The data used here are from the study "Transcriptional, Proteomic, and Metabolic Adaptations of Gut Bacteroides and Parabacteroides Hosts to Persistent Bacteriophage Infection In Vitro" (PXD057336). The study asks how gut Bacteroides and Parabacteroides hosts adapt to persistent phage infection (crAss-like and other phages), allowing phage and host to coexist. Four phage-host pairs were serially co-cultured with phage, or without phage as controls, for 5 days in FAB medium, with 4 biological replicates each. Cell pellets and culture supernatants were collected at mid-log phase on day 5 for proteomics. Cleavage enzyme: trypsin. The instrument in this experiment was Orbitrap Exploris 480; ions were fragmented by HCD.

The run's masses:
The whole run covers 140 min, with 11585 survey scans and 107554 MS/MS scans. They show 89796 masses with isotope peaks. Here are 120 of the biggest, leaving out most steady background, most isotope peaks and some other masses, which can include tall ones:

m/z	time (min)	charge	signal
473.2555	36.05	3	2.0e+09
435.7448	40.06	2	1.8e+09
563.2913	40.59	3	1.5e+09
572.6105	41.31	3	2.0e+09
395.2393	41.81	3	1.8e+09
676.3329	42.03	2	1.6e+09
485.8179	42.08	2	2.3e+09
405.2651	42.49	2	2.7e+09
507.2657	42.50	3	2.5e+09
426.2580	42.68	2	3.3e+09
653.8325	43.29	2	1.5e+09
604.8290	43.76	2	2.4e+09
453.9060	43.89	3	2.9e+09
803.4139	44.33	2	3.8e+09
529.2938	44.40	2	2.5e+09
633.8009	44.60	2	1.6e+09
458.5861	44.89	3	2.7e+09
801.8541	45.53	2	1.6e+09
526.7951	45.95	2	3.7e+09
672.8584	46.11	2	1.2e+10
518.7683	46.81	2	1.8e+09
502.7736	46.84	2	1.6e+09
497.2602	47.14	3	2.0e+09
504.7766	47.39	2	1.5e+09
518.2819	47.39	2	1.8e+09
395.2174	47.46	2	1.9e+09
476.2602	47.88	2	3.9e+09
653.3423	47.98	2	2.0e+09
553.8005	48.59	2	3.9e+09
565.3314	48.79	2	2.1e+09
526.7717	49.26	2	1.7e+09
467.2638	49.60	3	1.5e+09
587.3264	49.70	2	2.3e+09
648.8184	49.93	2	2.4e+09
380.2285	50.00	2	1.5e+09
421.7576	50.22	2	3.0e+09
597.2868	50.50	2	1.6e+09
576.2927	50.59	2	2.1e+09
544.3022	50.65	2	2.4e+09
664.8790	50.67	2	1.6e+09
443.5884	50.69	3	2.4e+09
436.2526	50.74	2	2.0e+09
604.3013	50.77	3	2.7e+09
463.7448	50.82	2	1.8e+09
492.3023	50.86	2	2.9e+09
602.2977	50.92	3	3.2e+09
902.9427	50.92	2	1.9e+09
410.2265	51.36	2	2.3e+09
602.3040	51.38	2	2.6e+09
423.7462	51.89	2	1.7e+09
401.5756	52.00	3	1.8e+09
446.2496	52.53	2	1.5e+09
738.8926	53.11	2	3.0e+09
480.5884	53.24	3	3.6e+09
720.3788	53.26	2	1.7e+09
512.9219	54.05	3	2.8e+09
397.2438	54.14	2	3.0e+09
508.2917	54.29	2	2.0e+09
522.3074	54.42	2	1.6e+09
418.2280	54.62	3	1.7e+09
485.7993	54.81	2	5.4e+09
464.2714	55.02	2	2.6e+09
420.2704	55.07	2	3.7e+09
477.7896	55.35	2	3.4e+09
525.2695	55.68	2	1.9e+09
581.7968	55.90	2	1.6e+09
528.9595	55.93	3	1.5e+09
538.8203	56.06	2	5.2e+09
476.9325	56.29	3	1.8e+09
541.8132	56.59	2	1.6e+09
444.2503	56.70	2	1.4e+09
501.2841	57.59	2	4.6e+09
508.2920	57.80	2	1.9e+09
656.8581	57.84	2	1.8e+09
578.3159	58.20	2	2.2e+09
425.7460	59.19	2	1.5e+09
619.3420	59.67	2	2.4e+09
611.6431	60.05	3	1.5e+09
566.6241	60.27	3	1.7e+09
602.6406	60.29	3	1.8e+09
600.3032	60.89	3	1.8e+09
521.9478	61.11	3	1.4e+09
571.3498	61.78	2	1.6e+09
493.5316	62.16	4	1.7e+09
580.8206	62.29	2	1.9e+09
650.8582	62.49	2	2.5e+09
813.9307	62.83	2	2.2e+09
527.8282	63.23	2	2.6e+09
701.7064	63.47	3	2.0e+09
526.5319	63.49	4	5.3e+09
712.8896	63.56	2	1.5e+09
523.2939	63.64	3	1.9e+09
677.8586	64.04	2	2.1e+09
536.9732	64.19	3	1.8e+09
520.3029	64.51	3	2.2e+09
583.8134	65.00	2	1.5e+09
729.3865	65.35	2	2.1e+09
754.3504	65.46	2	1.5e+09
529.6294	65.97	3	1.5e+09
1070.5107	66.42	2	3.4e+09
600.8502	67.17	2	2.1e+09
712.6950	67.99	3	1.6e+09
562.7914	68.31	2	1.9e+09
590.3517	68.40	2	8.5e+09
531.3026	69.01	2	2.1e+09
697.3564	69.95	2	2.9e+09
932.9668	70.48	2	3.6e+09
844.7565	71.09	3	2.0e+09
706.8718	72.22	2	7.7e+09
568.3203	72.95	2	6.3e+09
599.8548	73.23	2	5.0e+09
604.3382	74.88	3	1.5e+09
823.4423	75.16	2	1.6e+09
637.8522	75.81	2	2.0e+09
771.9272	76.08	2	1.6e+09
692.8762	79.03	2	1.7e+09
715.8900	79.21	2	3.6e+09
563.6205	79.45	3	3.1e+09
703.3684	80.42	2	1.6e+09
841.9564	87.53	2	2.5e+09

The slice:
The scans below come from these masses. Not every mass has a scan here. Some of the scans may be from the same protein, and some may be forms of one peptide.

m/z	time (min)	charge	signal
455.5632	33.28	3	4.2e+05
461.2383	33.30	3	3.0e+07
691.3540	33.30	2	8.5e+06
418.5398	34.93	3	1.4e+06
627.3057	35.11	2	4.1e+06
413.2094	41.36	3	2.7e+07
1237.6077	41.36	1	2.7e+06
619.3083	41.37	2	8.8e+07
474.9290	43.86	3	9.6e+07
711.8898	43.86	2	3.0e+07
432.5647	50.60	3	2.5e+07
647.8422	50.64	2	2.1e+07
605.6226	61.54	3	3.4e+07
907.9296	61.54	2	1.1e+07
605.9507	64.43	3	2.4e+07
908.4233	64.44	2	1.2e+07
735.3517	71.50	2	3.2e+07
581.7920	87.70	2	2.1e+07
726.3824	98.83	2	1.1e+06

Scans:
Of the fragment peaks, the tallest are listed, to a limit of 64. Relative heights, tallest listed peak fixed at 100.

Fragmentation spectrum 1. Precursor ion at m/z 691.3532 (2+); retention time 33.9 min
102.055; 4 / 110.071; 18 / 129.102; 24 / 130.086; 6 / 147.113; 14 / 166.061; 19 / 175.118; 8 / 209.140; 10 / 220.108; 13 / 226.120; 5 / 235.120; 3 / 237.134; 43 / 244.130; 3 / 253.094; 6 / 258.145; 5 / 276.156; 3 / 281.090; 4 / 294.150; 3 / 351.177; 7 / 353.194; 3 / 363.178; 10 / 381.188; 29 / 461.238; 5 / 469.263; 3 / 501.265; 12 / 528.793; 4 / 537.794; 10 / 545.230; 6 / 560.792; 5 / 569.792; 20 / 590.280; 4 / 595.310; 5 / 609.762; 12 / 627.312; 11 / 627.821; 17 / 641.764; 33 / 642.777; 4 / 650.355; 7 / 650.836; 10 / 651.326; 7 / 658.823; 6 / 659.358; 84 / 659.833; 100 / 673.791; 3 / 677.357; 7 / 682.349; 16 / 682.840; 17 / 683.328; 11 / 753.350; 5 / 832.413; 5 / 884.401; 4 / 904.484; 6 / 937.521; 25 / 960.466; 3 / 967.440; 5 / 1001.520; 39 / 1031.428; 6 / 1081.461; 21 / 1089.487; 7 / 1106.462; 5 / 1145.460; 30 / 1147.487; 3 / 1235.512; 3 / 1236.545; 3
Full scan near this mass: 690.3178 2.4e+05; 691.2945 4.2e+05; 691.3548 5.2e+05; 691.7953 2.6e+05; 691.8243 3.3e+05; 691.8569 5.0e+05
Labelled peaks:
- H immonium, 110.071
- y1, 175.118
- b2-H2O, 226.120
- b2, 244.130
- b6++, 353.194
- b3-H2O, 363.178
- b3, 381.188
- y9-CH4SO++, 469.263
- y9++, 501.265
- y10-CH4SO++, 537.794
- y10++, 569.792
- y11-CH4SO++, 595.310
- y11++, 627.312
- p-CH4SO++, 659.358
- p-H2O++, 682.349
- p-NH3++, 682.840
- y8, 904.484
- y9-CH4SO, 937.521
- y9, 1001.520
Leading candidate: KDHPQVM[Oxidation]NAAVR - high, 99%
From: V-type sodium ATPase subunit B (ntpB, A0A6N2UQY2, Bacteroides intestinalis)
Probable co-eluting peptide: VHNMM[Oxidation]YENAEK (2+), giving y1 147.113, b2 237.134, y2 276.156, b3 351.177, y4 461.238, y5 590.280, y9 1145.460

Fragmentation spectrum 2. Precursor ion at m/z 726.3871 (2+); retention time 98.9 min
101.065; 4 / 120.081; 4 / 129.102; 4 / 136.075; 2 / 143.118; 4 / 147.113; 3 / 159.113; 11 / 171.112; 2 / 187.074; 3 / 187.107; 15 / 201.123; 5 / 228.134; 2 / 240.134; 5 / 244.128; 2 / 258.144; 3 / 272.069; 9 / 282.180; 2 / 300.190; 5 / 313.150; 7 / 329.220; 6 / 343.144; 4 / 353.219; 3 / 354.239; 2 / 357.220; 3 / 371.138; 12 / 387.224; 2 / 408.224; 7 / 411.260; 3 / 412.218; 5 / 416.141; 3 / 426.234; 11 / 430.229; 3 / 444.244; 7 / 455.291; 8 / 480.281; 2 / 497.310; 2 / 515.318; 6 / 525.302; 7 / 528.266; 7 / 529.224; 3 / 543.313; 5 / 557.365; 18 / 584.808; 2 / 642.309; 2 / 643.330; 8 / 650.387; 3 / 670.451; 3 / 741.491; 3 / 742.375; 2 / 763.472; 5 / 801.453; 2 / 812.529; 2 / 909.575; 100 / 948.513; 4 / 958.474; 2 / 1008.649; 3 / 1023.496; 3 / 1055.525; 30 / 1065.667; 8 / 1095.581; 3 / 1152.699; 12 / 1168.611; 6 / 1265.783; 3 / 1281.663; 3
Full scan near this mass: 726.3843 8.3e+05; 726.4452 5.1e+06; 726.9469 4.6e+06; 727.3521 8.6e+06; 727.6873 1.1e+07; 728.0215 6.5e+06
Labelled peaks:
- y1-H2O, 129.102
- Y immonium, 136.075
- a2, 143.118
- y1, 147.113
- b2, 171.112
- b3, 228.134
- y2-NH3, 244.128
- y4-NH3, 444.244
- y11, 1281.663
Leading candidate: GIGERLAYMSLNK - low, 50%; alternatively GLGEFFEQIGGAVK - very low, 10%
More than one sequence is compatible with the scan.
Probable co-eluting peptide: SVLSGVPAALPSLIK (2+), giving b2 187.107, b3 300.190, b4 387.224, b6 543.313, y5 557.365, y6 670.451, y9 909.575, y10 1008.649, y11 1065.667, y12 1152.699, y13 1265.783

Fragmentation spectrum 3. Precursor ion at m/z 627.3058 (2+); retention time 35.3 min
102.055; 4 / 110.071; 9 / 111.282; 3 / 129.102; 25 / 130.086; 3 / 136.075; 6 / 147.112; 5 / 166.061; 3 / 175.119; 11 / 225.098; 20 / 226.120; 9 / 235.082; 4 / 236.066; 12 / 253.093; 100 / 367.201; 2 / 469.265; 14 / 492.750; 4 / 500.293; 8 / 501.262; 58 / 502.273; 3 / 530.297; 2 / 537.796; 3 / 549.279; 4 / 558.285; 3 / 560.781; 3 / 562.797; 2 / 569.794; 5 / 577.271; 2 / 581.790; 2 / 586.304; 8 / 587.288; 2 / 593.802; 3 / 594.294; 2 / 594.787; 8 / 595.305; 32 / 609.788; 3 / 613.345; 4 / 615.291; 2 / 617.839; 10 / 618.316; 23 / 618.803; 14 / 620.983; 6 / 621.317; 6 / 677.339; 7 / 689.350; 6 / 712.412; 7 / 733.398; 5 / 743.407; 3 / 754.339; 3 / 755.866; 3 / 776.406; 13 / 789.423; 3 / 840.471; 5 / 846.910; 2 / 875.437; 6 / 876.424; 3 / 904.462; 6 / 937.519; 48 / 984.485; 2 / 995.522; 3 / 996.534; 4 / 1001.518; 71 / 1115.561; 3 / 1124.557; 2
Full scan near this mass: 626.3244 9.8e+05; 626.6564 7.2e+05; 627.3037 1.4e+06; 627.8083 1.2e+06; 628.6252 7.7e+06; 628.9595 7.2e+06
Relative to scan 1, the neutral mass is about 128.09 Da lighter. The peaks in common include that scan's y1, y9, y9++ and y10++. Moved by the same mass: scan 1's b3 to 253.093 (b2 here), y8 to 776.406 (y7 here).
Labelled peaks:
- H immonium, 110.071
- y1, 175.119
- a2, 225.098
- int PQ, 226.120
- b2-H2O, 235.082
- b2, 253.093
- y9-CH4SO++, 469.265
- y9-NH3++, 492.750
- y9++, 501.262
- y10-CH4SO++, 537.796
- a5, 549.279
- y10++, 569.794
- b5, 577.271
- p-CH4SO++, 595.305
- y6, 677.339
- y7-CH4SO, 712.412
- y7, 776.406
- y8-CH4SO, 840.471
- y8, 904.462
- y9-CH4SO, 937.519
- y9-NH3, 984.485
- y9, 1001.518
Leading candidate: DHPQVM[Oxidation]NAAVR - high, 99%
From: V-type sodium ATPase subunit B (ntpB, A0A6N2UQY2, Bacteroides intestinalis)

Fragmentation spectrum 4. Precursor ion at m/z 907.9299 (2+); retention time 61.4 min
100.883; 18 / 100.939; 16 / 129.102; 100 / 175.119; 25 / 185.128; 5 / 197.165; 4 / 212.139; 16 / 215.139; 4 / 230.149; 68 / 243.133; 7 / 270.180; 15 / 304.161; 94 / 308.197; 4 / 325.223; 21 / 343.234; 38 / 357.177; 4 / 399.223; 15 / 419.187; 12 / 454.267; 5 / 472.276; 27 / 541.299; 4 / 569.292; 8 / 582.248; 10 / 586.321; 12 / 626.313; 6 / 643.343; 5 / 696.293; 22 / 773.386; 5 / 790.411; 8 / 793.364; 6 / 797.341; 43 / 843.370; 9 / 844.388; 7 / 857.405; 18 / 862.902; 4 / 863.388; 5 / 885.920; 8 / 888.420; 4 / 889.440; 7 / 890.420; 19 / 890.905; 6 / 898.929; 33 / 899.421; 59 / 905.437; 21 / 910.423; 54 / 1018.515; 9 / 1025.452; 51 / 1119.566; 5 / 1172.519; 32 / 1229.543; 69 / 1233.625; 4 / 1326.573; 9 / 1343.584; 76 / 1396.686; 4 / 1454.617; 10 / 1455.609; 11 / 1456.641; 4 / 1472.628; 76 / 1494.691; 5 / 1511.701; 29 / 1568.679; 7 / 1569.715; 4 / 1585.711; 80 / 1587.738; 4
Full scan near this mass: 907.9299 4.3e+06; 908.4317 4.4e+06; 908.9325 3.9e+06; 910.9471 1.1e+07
Labelled peaks:
- y1, 175.119
- b2-H2O, 212.139
- int LT, 215.139
- b2, 230.149
- int LE, 243.133
- y2, 304.161
- b3-H2O, 325.223
- b3, 343.234
- int LEN, 357.177
- y3, 419.187
- b4-H2O, 454.267
- b4, 472.276
- b5-NH3, 569.292
- y4, 582.248
- b5, 586.321
- b6-NH3, 626.313
- b6, 643.343
- y5, 696.293
- b7-NH3, 773.386
- b7, 790.411
- y13++, 793.364
- y6, 797.341
- y14++, 857.405
- p-H2O++, 898.929
- p-NH3++, 899.421
- b8, 905.437
- y7, 910.423
- b9, 1018.515
- y8, 1025.452
- b10, 1119.566
- y9, 1172.519
- y10, 1229.543
- y11, 1343.584
- y12-H2O, 1454.617
- y12-NH3, 1455.609
- y12, 1472.628
- b13, 1511.701
- y13-NH3, 1568.679
- y13, 1585.711
Leading candidate: TKLENGFDLTNYDER - high, 99%
From: V-type sodium ATPase subunit B (ntpB, A0A6N2UQY2, Bacteroides intestinalis)

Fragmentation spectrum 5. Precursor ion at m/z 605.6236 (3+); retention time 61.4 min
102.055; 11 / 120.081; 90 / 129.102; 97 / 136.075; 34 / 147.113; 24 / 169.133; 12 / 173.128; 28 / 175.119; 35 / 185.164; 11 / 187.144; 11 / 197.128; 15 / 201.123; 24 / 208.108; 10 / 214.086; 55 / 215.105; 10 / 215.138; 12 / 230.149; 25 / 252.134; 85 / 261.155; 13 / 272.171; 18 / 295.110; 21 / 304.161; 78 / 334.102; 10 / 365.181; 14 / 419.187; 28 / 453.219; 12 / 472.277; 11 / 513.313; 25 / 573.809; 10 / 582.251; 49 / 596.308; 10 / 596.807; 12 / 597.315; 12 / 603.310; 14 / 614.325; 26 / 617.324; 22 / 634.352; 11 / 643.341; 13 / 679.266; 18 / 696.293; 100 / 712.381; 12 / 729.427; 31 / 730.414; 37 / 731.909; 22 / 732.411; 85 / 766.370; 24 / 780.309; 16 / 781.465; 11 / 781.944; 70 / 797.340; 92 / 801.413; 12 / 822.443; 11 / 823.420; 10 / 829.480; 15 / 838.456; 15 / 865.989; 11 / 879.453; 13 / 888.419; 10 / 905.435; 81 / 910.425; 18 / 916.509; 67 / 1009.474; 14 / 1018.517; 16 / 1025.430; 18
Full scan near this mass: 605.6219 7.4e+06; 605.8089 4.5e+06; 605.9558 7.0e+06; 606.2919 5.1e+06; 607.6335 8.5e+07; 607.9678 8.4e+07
Same neutral mass as scan 4, in a different charge state and at about the same time. Shared peaks include that scan's b9, y1, y2, y3, y4, y5, y6 and y7.
Labelled peaks:
- E immonium, 102.055
- F immonium, 120.081
- Y immonium, 136.075
- y1, 175.119
- b2, 230.149
- y2, 304.161
- y3, 419.187
- b8++, 453.219
- b4, 472.277
- y4, 582.251
- b6, 643.341
- y5-NH3, 679.266
- y5, 696.293
- y6-NH3, 780.309
- y6, 797.340
- b8, 905.435
- y7, 910.425
- b9, 1018.517
Leading candidate: TKLENGFDLTNYDER - high, 99%
From: V-type sodium ATPase subunit B (ntpB, A0A6N2UQY2, Bacteroides intestinalis)

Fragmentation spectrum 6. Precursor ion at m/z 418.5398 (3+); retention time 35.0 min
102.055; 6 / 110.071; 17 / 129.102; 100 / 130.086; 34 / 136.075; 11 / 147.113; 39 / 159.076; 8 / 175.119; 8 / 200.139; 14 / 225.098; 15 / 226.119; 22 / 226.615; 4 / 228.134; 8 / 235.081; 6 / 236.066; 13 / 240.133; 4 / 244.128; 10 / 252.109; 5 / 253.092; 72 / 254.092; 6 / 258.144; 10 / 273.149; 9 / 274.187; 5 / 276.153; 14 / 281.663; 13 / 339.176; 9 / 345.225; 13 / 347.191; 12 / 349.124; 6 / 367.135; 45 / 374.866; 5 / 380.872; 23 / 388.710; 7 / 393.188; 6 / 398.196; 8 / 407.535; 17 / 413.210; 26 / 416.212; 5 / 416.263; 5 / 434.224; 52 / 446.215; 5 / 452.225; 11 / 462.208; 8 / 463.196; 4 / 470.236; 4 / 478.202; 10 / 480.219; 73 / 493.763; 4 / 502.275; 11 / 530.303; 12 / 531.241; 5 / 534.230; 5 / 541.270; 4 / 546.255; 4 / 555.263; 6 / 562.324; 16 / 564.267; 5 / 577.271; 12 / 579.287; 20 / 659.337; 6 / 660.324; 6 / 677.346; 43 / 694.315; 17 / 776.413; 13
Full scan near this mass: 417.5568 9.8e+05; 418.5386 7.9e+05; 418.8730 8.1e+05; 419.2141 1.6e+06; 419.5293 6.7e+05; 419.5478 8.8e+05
The same neutral mass as scan 3, in a different charge state and at about the same time. Recurring here: scan 3's b2, b5, y1, y6 and y7.
Labelled peaks:
- H immonium, 110.071
- y1, 175.119
- a2, 225.098
- b2-H2O, 235.081
- b2, 253.092
- y2, 274.187
- y6++, 339.176
- y3, 345.225
- y7++, 388.710
- y4, 416.263
- b4, 478.202
- y5, 530.303
- b10-H2O++, 531.241
- b5, 577.271
- y6-NH3, 660.324
- y6, 677.346
- y7, 776.413
Leading candidate: DHPQVM[Oxidation]NAAVR - high, 99%
From: V-type sodium ATPase subunit B (ntpB, A0A6N2UQY2, Bacteroides intestinalis)

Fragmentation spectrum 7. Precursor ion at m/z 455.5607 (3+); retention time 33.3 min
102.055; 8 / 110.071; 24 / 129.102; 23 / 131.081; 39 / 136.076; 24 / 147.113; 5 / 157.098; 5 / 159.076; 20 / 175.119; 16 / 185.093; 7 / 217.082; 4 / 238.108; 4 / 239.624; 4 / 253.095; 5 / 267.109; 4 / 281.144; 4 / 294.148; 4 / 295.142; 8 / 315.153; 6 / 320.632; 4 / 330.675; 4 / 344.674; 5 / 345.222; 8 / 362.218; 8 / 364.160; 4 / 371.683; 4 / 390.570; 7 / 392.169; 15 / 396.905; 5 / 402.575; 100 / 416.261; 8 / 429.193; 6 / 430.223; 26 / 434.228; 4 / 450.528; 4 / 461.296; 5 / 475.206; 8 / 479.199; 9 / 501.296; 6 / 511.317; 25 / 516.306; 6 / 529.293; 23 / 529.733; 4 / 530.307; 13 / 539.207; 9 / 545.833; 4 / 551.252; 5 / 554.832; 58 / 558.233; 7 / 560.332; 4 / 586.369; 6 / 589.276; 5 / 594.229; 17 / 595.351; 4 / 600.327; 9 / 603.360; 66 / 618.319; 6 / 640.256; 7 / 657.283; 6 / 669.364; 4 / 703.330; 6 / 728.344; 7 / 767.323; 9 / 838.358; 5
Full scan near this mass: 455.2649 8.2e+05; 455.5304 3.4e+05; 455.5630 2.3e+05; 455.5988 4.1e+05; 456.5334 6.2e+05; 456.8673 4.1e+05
Labelled peaks:
- H immonium, 110.071
- y1, 175.119
- b4++, 239.624
- b5++, 295.142
- b6++, 344.674
- y3, 345.222
- b3-NH3, 364.160
- y4, 416.261
- p-CH4SO+++, 434.228
- b8++, 475.206
- y5, 530.307
- b5, 589.276
Leading candidate: KDHPQ[Ammonia-loss]VM[Oxidation]NAAVR - very low, 35%
From: V-type sodium ATPase subunit B (ntpB, A0A6N2UQY2, Bacteroides intestinalis), if the peptide is right

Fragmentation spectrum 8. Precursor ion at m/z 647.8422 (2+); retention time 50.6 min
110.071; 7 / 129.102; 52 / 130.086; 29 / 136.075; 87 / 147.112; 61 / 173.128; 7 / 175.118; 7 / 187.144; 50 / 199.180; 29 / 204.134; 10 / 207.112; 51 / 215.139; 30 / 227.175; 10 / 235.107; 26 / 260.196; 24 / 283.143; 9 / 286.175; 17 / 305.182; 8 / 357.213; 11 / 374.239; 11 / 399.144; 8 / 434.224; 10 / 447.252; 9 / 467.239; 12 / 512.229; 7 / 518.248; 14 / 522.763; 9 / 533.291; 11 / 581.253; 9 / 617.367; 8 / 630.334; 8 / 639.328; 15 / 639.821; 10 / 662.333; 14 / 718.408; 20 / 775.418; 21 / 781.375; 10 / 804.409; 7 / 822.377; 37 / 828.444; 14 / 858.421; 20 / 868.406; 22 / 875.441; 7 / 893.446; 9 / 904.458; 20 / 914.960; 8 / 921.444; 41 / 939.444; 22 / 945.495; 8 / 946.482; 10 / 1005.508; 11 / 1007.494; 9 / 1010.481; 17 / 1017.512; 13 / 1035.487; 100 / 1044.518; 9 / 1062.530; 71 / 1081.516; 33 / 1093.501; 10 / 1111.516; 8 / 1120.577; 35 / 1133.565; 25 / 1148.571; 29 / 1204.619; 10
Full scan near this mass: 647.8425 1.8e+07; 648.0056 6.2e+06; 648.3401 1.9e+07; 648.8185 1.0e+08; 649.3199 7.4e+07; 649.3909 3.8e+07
Labelled peaks:
- y1-H2O, 129.102
- y1-NH3, 130.086
- Y immonium, 136.075
- y1, 147.112
- y2, 260.196
- a2, 283.143
- y3-NH3, 357.213
- y3, 374.239
- b3, 467.239
- b8++, 518.248
- p-NH3++, 639.328
- b6, 822.377
- y7, 828.444
- a7, 893.446
- b7, 921.444
- a8, 1007.494
- b8, 1035.487
- a9, 1120.577
- b9, 1148.571
Leading candidate: YFRPEEVNIK - high, 99%
From: V-type sodium ATPase subunit B (ntpB, A0A6N2UQY2, Bacteroides intestinalis)
Probable co-eluting peptide: YAGTELEVEGTK (2+), giving b2 235.107, y3 305.182, y4 434.224, y5 533.291, y6 662.333, y7 775.418, y8 904.458, y9 1005.508, y10 1062.530, y11 1133.565

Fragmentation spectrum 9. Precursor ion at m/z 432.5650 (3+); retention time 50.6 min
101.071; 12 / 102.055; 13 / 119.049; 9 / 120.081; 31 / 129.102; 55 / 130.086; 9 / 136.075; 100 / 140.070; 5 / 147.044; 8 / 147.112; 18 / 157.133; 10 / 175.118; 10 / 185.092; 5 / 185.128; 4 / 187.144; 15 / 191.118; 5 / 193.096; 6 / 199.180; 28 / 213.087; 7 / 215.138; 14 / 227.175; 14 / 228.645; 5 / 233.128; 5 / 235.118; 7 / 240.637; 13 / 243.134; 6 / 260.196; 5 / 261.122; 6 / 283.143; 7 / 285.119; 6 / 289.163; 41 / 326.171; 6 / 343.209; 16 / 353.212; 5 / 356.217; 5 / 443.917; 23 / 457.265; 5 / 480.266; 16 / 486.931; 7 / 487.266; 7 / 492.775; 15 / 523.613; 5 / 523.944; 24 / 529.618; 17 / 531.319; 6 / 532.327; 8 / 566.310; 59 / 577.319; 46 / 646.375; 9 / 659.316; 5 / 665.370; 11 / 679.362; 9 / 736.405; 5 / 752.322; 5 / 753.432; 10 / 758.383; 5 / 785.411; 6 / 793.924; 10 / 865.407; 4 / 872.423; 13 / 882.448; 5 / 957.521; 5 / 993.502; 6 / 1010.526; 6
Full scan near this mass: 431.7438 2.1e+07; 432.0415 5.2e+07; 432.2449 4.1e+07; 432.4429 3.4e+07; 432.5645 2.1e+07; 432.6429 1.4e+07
Labelled peaks:
- E immonium, 102.055
- F immonium, 120.081
- y1-H2O, 129.102
- y1-NH3, 130.086
- Y immonium, 136.075
- y1, 147.112
- y4-NH3++, 228.645
- y2, 260.196
- a2, 283.143
- y8++, 492.775
- y9++, 566.310
Leading candidate: YFRPEEVNIK via the M+1 peak - medium, 75%
From: V-type sodium ATPase subunit B (ntpB, A0A6N2UQY2, Bacteroides intestinalis), if the peptide is right

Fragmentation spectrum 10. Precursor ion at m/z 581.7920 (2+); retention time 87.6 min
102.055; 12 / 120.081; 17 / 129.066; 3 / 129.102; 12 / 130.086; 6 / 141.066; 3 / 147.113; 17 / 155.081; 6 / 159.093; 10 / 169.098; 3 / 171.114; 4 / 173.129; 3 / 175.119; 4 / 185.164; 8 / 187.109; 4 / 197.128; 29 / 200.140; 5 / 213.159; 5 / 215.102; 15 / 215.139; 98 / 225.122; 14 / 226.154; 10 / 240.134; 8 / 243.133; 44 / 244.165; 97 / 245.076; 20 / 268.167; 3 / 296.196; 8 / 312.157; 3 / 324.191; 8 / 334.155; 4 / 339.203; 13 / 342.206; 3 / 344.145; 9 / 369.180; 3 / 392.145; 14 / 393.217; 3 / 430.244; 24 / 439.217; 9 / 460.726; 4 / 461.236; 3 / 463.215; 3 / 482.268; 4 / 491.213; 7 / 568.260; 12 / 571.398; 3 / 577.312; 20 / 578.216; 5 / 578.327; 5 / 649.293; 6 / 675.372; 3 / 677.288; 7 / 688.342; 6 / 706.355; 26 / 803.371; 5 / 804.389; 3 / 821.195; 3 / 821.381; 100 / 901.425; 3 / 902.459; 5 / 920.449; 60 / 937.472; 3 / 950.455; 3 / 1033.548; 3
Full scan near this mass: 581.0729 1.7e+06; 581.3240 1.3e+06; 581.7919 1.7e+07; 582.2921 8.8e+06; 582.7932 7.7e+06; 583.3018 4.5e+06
Labelled peaks:
- a1, 102.055
- F immonium, 120.081
- y1-H2O, 129.102
- y1-NH3, 130.086
- y1, 147.113
- W immonium, 159.093
- int LV-CO, 185.164
- int VD-CO, 187.109
- int LV, 213.159
- int VD, 215.102
- a2, 215.139
- b2-H2O, 225.122
- y2-H2O, 226.154
- b2, 243.133
- y2, 244.165
- int DE, 245.076
- b3-H2O, 324.191
- int FW, 334.155
- int VDE, 344.145
- int DEF, 392.145
- y3, 430.244
- b4-H2O, 439.217
- y7++, 460.726
- int VDEF, 491.213
- b5-H2O, 568.260
- y4, 577.312
- y5-H2O, 688.342
- y5, 706.355
- y6-H2O, 803.371
- y6, 821.381
- y7, 920.449
Leading candidate: ELVDEFWPK - high, 99%
From: V-type sodium ATPase subunit B (ntpB, A0A6N2UQY2, Bacteroides intestinalis)

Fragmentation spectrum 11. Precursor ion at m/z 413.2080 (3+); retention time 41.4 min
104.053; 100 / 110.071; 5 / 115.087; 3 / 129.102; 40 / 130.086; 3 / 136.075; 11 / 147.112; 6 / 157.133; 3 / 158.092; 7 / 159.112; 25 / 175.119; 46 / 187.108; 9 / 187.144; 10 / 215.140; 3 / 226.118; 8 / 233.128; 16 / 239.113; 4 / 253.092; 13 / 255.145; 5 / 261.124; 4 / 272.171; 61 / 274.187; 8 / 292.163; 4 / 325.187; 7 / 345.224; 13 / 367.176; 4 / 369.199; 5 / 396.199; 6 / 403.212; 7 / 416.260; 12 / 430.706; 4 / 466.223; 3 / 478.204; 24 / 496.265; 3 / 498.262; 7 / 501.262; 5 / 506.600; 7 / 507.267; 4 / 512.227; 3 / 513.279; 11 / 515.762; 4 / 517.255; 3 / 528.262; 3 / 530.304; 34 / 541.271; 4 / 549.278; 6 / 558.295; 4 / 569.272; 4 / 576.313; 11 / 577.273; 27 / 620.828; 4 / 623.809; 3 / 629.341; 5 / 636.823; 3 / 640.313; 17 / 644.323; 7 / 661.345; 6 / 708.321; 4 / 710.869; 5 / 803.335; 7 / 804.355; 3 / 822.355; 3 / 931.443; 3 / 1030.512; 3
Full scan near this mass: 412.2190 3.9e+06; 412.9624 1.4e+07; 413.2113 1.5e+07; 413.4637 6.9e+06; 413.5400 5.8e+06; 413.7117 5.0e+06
Against scan 3, this peptide measures about 15.99 Da lighter. The peaks in common include that scan's b2, b5 and y1. Shifted by that mass: scan 3's y6 to 661.345.
Labelled peaks:
- M immonium, 104.053
- H immonium, 110.071
- y1-NH3, 158.092
- y1, 175.119
- int PQ, 226.118
- b2, 253.092
- y2, 274.187
- int PQV, 325.187
- y3, 345.224
- y4, 416.260
- b4, 478.204
- y5-NH3, 513.279
- y5, 530.304
- a5, 549.278
- b5, 577.273
- y6-NH3, 644.323
- y6, 661.345
- b7, 822.355
Leading candidate: DHPQVMNAAVR - high, 99%
From: V-type sodium ATPase subunit B (ntpB, A0A6N2UQY2, Bacteroides intestinalis)

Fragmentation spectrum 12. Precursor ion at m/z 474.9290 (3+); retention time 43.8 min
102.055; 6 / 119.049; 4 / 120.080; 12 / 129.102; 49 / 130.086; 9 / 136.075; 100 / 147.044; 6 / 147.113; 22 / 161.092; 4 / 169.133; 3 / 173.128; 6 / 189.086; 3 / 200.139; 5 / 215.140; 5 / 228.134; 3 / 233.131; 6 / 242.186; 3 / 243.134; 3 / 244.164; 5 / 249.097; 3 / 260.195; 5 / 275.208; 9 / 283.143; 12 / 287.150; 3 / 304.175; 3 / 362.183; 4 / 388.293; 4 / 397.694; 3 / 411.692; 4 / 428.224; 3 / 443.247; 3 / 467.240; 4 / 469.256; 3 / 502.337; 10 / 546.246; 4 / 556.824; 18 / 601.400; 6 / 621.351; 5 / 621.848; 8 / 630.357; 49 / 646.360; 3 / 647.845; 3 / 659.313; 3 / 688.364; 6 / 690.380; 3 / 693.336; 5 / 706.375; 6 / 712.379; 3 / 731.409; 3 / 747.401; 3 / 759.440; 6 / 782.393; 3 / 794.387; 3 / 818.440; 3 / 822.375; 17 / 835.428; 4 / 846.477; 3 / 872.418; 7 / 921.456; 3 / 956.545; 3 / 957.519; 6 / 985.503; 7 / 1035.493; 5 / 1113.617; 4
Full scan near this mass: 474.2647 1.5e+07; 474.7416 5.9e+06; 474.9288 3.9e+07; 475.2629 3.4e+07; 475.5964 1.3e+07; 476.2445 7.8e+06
Compared with scan 8, the neutral mass is about 128.10 Da heavier. Recurring here: that scan's b3, b6, b7, b8 and y1. Shifted by that mass: scan 8's y2 to 388.293 (y3 here), y3 to 502.337 (y4 here), y7 to 956.545 (y8 here).
Labelled peaks:
- E immonium, 102.055
- F immonium, 120.080
- y1-H2O, 129.102
- y1-NH3, 130.086
- Y immonium, 136.075
- y1, 147.113
- int NI-CO, 200.139
- int NI, 228.134
- int IK, 242.186
- y2, 275.208
- a2, 283.143
- int FR, 304.175
- y3, 388.293
- b6++, 411.692
- b3, 467.240
- p-NH3+++, 469.256
- y4, 502.337
- y9++, 556.824
- y5, 601.400
- y10-H2O++, 621.351
- y10-NH3++, 621.848
- y10++, 630.357
- b5, 693.336
- a6, 794.387
- b6, 822.375
- b7, 921.456
- y8, 956.545
- b8, 1035.493
Leading candidate: YFRPEEVNIKK - high, 99%
From: V-type sodium ATPase subunit B (ntpB, A0A6N2UQY2, Bacteroides intestinalis)

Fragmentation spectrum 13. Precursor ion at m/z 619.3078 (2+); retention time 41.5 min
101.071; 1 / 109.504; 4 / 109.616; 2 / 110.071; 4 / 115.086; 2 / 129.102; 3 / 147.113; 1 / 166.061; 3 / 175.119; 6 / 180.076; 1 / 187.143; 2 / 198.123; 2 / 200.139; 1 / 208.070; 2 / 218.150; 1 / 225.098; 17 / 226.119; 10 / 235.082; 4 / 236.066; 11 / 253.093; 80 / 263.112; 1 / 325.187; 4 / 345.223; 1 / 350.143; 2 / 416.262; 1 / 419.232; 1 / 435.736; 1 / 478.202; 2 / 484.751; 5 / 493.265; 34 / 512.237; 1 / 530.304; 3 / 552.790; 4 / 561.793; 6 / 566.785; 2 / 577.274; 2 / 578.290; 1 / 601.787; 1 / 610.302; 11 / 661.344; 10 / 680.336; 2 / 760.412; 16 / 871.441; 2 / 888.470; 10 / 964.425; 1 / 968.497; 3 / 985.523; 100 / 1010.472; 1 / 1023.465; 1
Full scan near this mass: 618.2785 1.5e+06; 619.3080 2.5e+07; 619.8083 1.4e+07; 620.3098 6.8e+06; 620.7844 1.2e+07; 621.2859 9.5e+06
The same neutral mass as scan 11, at another charge and at about the same time. Shared peaks include scan 11's b2, b4, b5, y1, y3, y4, y5 and y6.
Labelled peaks:
- Q immonium, 101.071
- H immonium, 110.071
- y1, 175.119
- int PQ-CO, 198.123
- a2, 225.098
- int PQ, 226.119
- b2-H2O, 235.082
- b2, 253.093
- int PQV, 325.187
- y3, 345.223
- b3, 350.143
- y4, 416.262
- b4, 478.202
- y9-NH3++, 484.751
- y9++, 493.265
- y5, 530.304
- y10++, 561.793
- b5, 577.274
- p-H2O++, 610.302
- y6, 661.344
- y7, 760.412
- y8-NH3, 871.441
- y8, 888.470
- b9, 964.425
- y9-NH3, 968.497
- y9, 985.523
Leading candidate: DHPQVMNAAVR - high, 99%
From: V-type sodium ATPase subunit B (ntpB, A0A6N2UQY2, Bacteroides intestinalis)

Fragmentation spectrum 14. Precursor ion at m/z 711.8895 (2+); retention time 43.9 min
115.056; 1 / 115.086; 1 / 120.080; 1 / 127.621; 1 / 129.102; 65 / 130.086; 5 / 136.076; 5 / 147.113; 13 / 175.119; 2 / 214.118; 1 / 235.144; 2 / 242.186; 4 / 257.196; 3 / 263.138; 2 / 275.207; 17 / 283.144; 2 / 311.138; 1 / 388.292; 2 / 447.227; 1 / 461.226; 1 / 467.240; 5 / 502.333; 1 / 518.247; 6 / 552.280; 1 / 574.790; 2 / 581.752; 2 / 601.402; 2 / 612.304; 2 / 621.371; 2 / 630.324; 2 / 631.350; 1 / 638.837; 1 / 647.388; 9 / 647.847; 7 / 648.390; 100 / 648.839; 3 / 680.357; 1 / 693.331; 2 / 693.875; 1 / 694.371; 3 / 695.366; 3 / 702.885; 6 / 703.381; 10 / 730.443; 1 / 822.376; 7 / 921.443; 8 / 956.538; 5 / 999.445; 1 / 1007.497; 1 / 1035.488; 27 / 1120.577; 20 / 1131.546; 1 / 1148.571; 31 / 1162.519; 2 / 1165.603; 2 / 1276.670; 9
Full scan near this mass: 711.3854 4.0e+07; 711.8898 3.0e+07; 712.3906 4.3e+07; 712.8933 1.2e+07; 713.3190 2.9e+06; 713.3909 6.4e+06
Same neutral mass as scan 12, in a different charge state and at about the same time. Shared peaks include that scan's b7, b8, y1, y2, y3, y4, y5 and y8.
Labelled peaks:
- F immonium, 120.080
- y1-H2O, 129.102
- y1-NH3, 130.086
- Y immonium, 136.076
- y1, 147.113
- int VN, 214.118
- int IK, 242.186
- y2-H2O, 257.196
- y2, 275.207
- a2, 283.144
- b2, 311.138
- y3, 388.292
- b7++, 461.226
- b3, 467.240
- y4, 502.333
- b8++, 518.247
- b9++, 574.790
- y5, 601.402
- b10-NH3++, 630.324
- b10++, 638.837
- b5, 693.331
- p-H2O++, 702.885
- p-NH3++, 703.381
- y6, 730.443
- b6, 822.376
- b7, 921.443
- y8, 956.538
- a8, 1007.497
- b8, 1035.488
- a9, 1120.577
- b9-NH3, 1131.546
- b9, 1148.571
- b10, 1276.670
Leading candidate: YFRPEEVNIKK - high, 99%
From: V-type sodium ATPase subunit B (ntpB, A0A6N2UQY2, Bacteroides intestinalis)

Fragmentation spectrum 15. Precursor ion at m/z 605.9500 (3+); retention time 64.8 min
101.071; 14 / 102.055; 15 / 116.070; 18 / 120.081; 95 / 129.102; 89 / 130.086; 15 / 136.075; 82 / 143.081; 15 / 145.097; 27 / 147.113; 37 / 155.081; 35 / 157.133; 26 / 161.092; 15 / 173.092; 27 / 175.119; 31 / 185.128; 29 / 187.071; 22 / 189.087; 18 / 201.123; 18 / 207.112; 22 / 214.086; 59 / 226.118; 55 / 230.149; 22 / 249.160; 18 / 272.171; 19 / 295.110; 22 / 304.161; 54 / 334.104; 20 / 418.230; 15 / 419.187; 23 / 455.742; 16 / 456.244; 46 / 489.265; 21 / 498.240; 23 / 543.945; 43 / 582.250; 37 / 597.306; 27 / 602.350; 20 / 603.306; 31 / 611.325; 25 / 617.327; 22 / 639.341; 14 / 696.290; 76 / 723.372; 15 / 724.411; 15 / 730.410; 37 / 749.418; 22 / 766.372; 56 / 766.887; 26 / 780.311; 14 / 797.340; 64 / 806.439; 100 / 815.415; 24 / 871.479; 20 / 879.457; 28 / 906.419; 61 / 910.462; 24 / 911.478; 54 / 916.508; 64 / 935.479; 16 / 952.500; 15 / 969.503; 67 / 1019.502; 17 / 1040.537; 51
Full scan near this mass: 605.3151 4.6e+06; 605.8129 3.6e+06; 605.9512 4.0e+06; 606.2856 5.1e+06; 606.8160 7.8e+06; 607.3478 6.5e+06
Against scan 5, this peptide measures about 0.98 Da heavier. Shared peaks include scan 5's b2, y1, y2, y3, y4, y5 and y6. Moved by the same mass: scan 5's b8 to 906.419, b9 to 1019.502.
Labelled peaks:
- E immonium, 102.055
- F immonium, 120.081
- Y immonium, 136.075
- y1, 175.119
- b2, 230.149
- y2, 304.161
- y3, 419.187
- y4, 582.250
- y5, 696.290
- y6-NH3, 780.311
- y6, 797.340
- b8, 906.419
- b9, 1019.502
Leading candidate: TKLEN[Deamidated]GFDLTNYDER - fairly high, 90%
From: V-type sodium ATPase subunit B (ntpB, A0A6N2UQY2, Bacteroides intestinalis)

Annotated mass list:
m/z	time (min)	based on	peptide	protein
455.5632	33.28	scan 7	KDHPQ[Ammonia-loss]VM[Oxidation]NAAVR (only a guess)	ntpB, if the peptide is right
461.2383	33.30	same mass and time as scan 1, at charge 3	KDHPQVM[Oxidation]NAAVR	ntpB
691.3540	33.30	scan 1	KDHPQVM[Oxidation]NAAVR	ntpB
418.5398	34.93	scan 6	DHPQVM[Oxidation]NAAVR	ntpB
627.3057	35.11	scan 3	DHPQVM[Oxidation]NAAVR	ntpB
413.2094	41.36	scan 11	DHPQVMNAAVR	ntpB
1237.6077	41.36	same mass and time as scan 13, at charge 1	DHPQVMNAAVR	ntpB
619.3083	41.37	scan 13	DHPQVMNAAVR	ntpB
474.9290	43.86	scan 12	YFRPEEVNIKK	ntpB
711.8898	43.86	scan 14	YFRPEEVNIKK	ntpB
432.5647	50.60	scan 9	YFRPEEVNIK via the M+1 peak (uncertain)	ntpB, if the peptide is right
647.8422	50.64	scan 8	YFRPEEVNIK	ntpB
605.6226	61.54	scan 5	TKLENGFDLTNYDER	ntpB
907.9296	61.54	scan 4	TKLENGFDLTNYDER	ntpB
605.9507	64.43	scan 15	TKLEN[Deamidated]GFDLTNYDER	ntpB
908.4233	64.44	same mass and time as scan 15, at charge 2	TKLEN[Deamidated]GFDLTNYDER	ntpB
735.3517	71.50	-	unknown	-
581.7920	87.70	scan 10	ELVDEFWPK	ntpB
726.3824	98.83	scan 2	GIGERLAYMSLNK (uncertain)	-

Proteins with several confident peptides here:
- Scans 1, 3, 4, 5, 6, 8, 10, 11, 12, 13, 14 and 15: 6 peptides of V-type sodium ATPase subunit B (ntpB, A0A6N2UQY2, Bacteroides intestinalis). These scans cover residues 350-361, 371-385 and 420-439 of its 442 residues. Scans 7 and 9 may belong here too.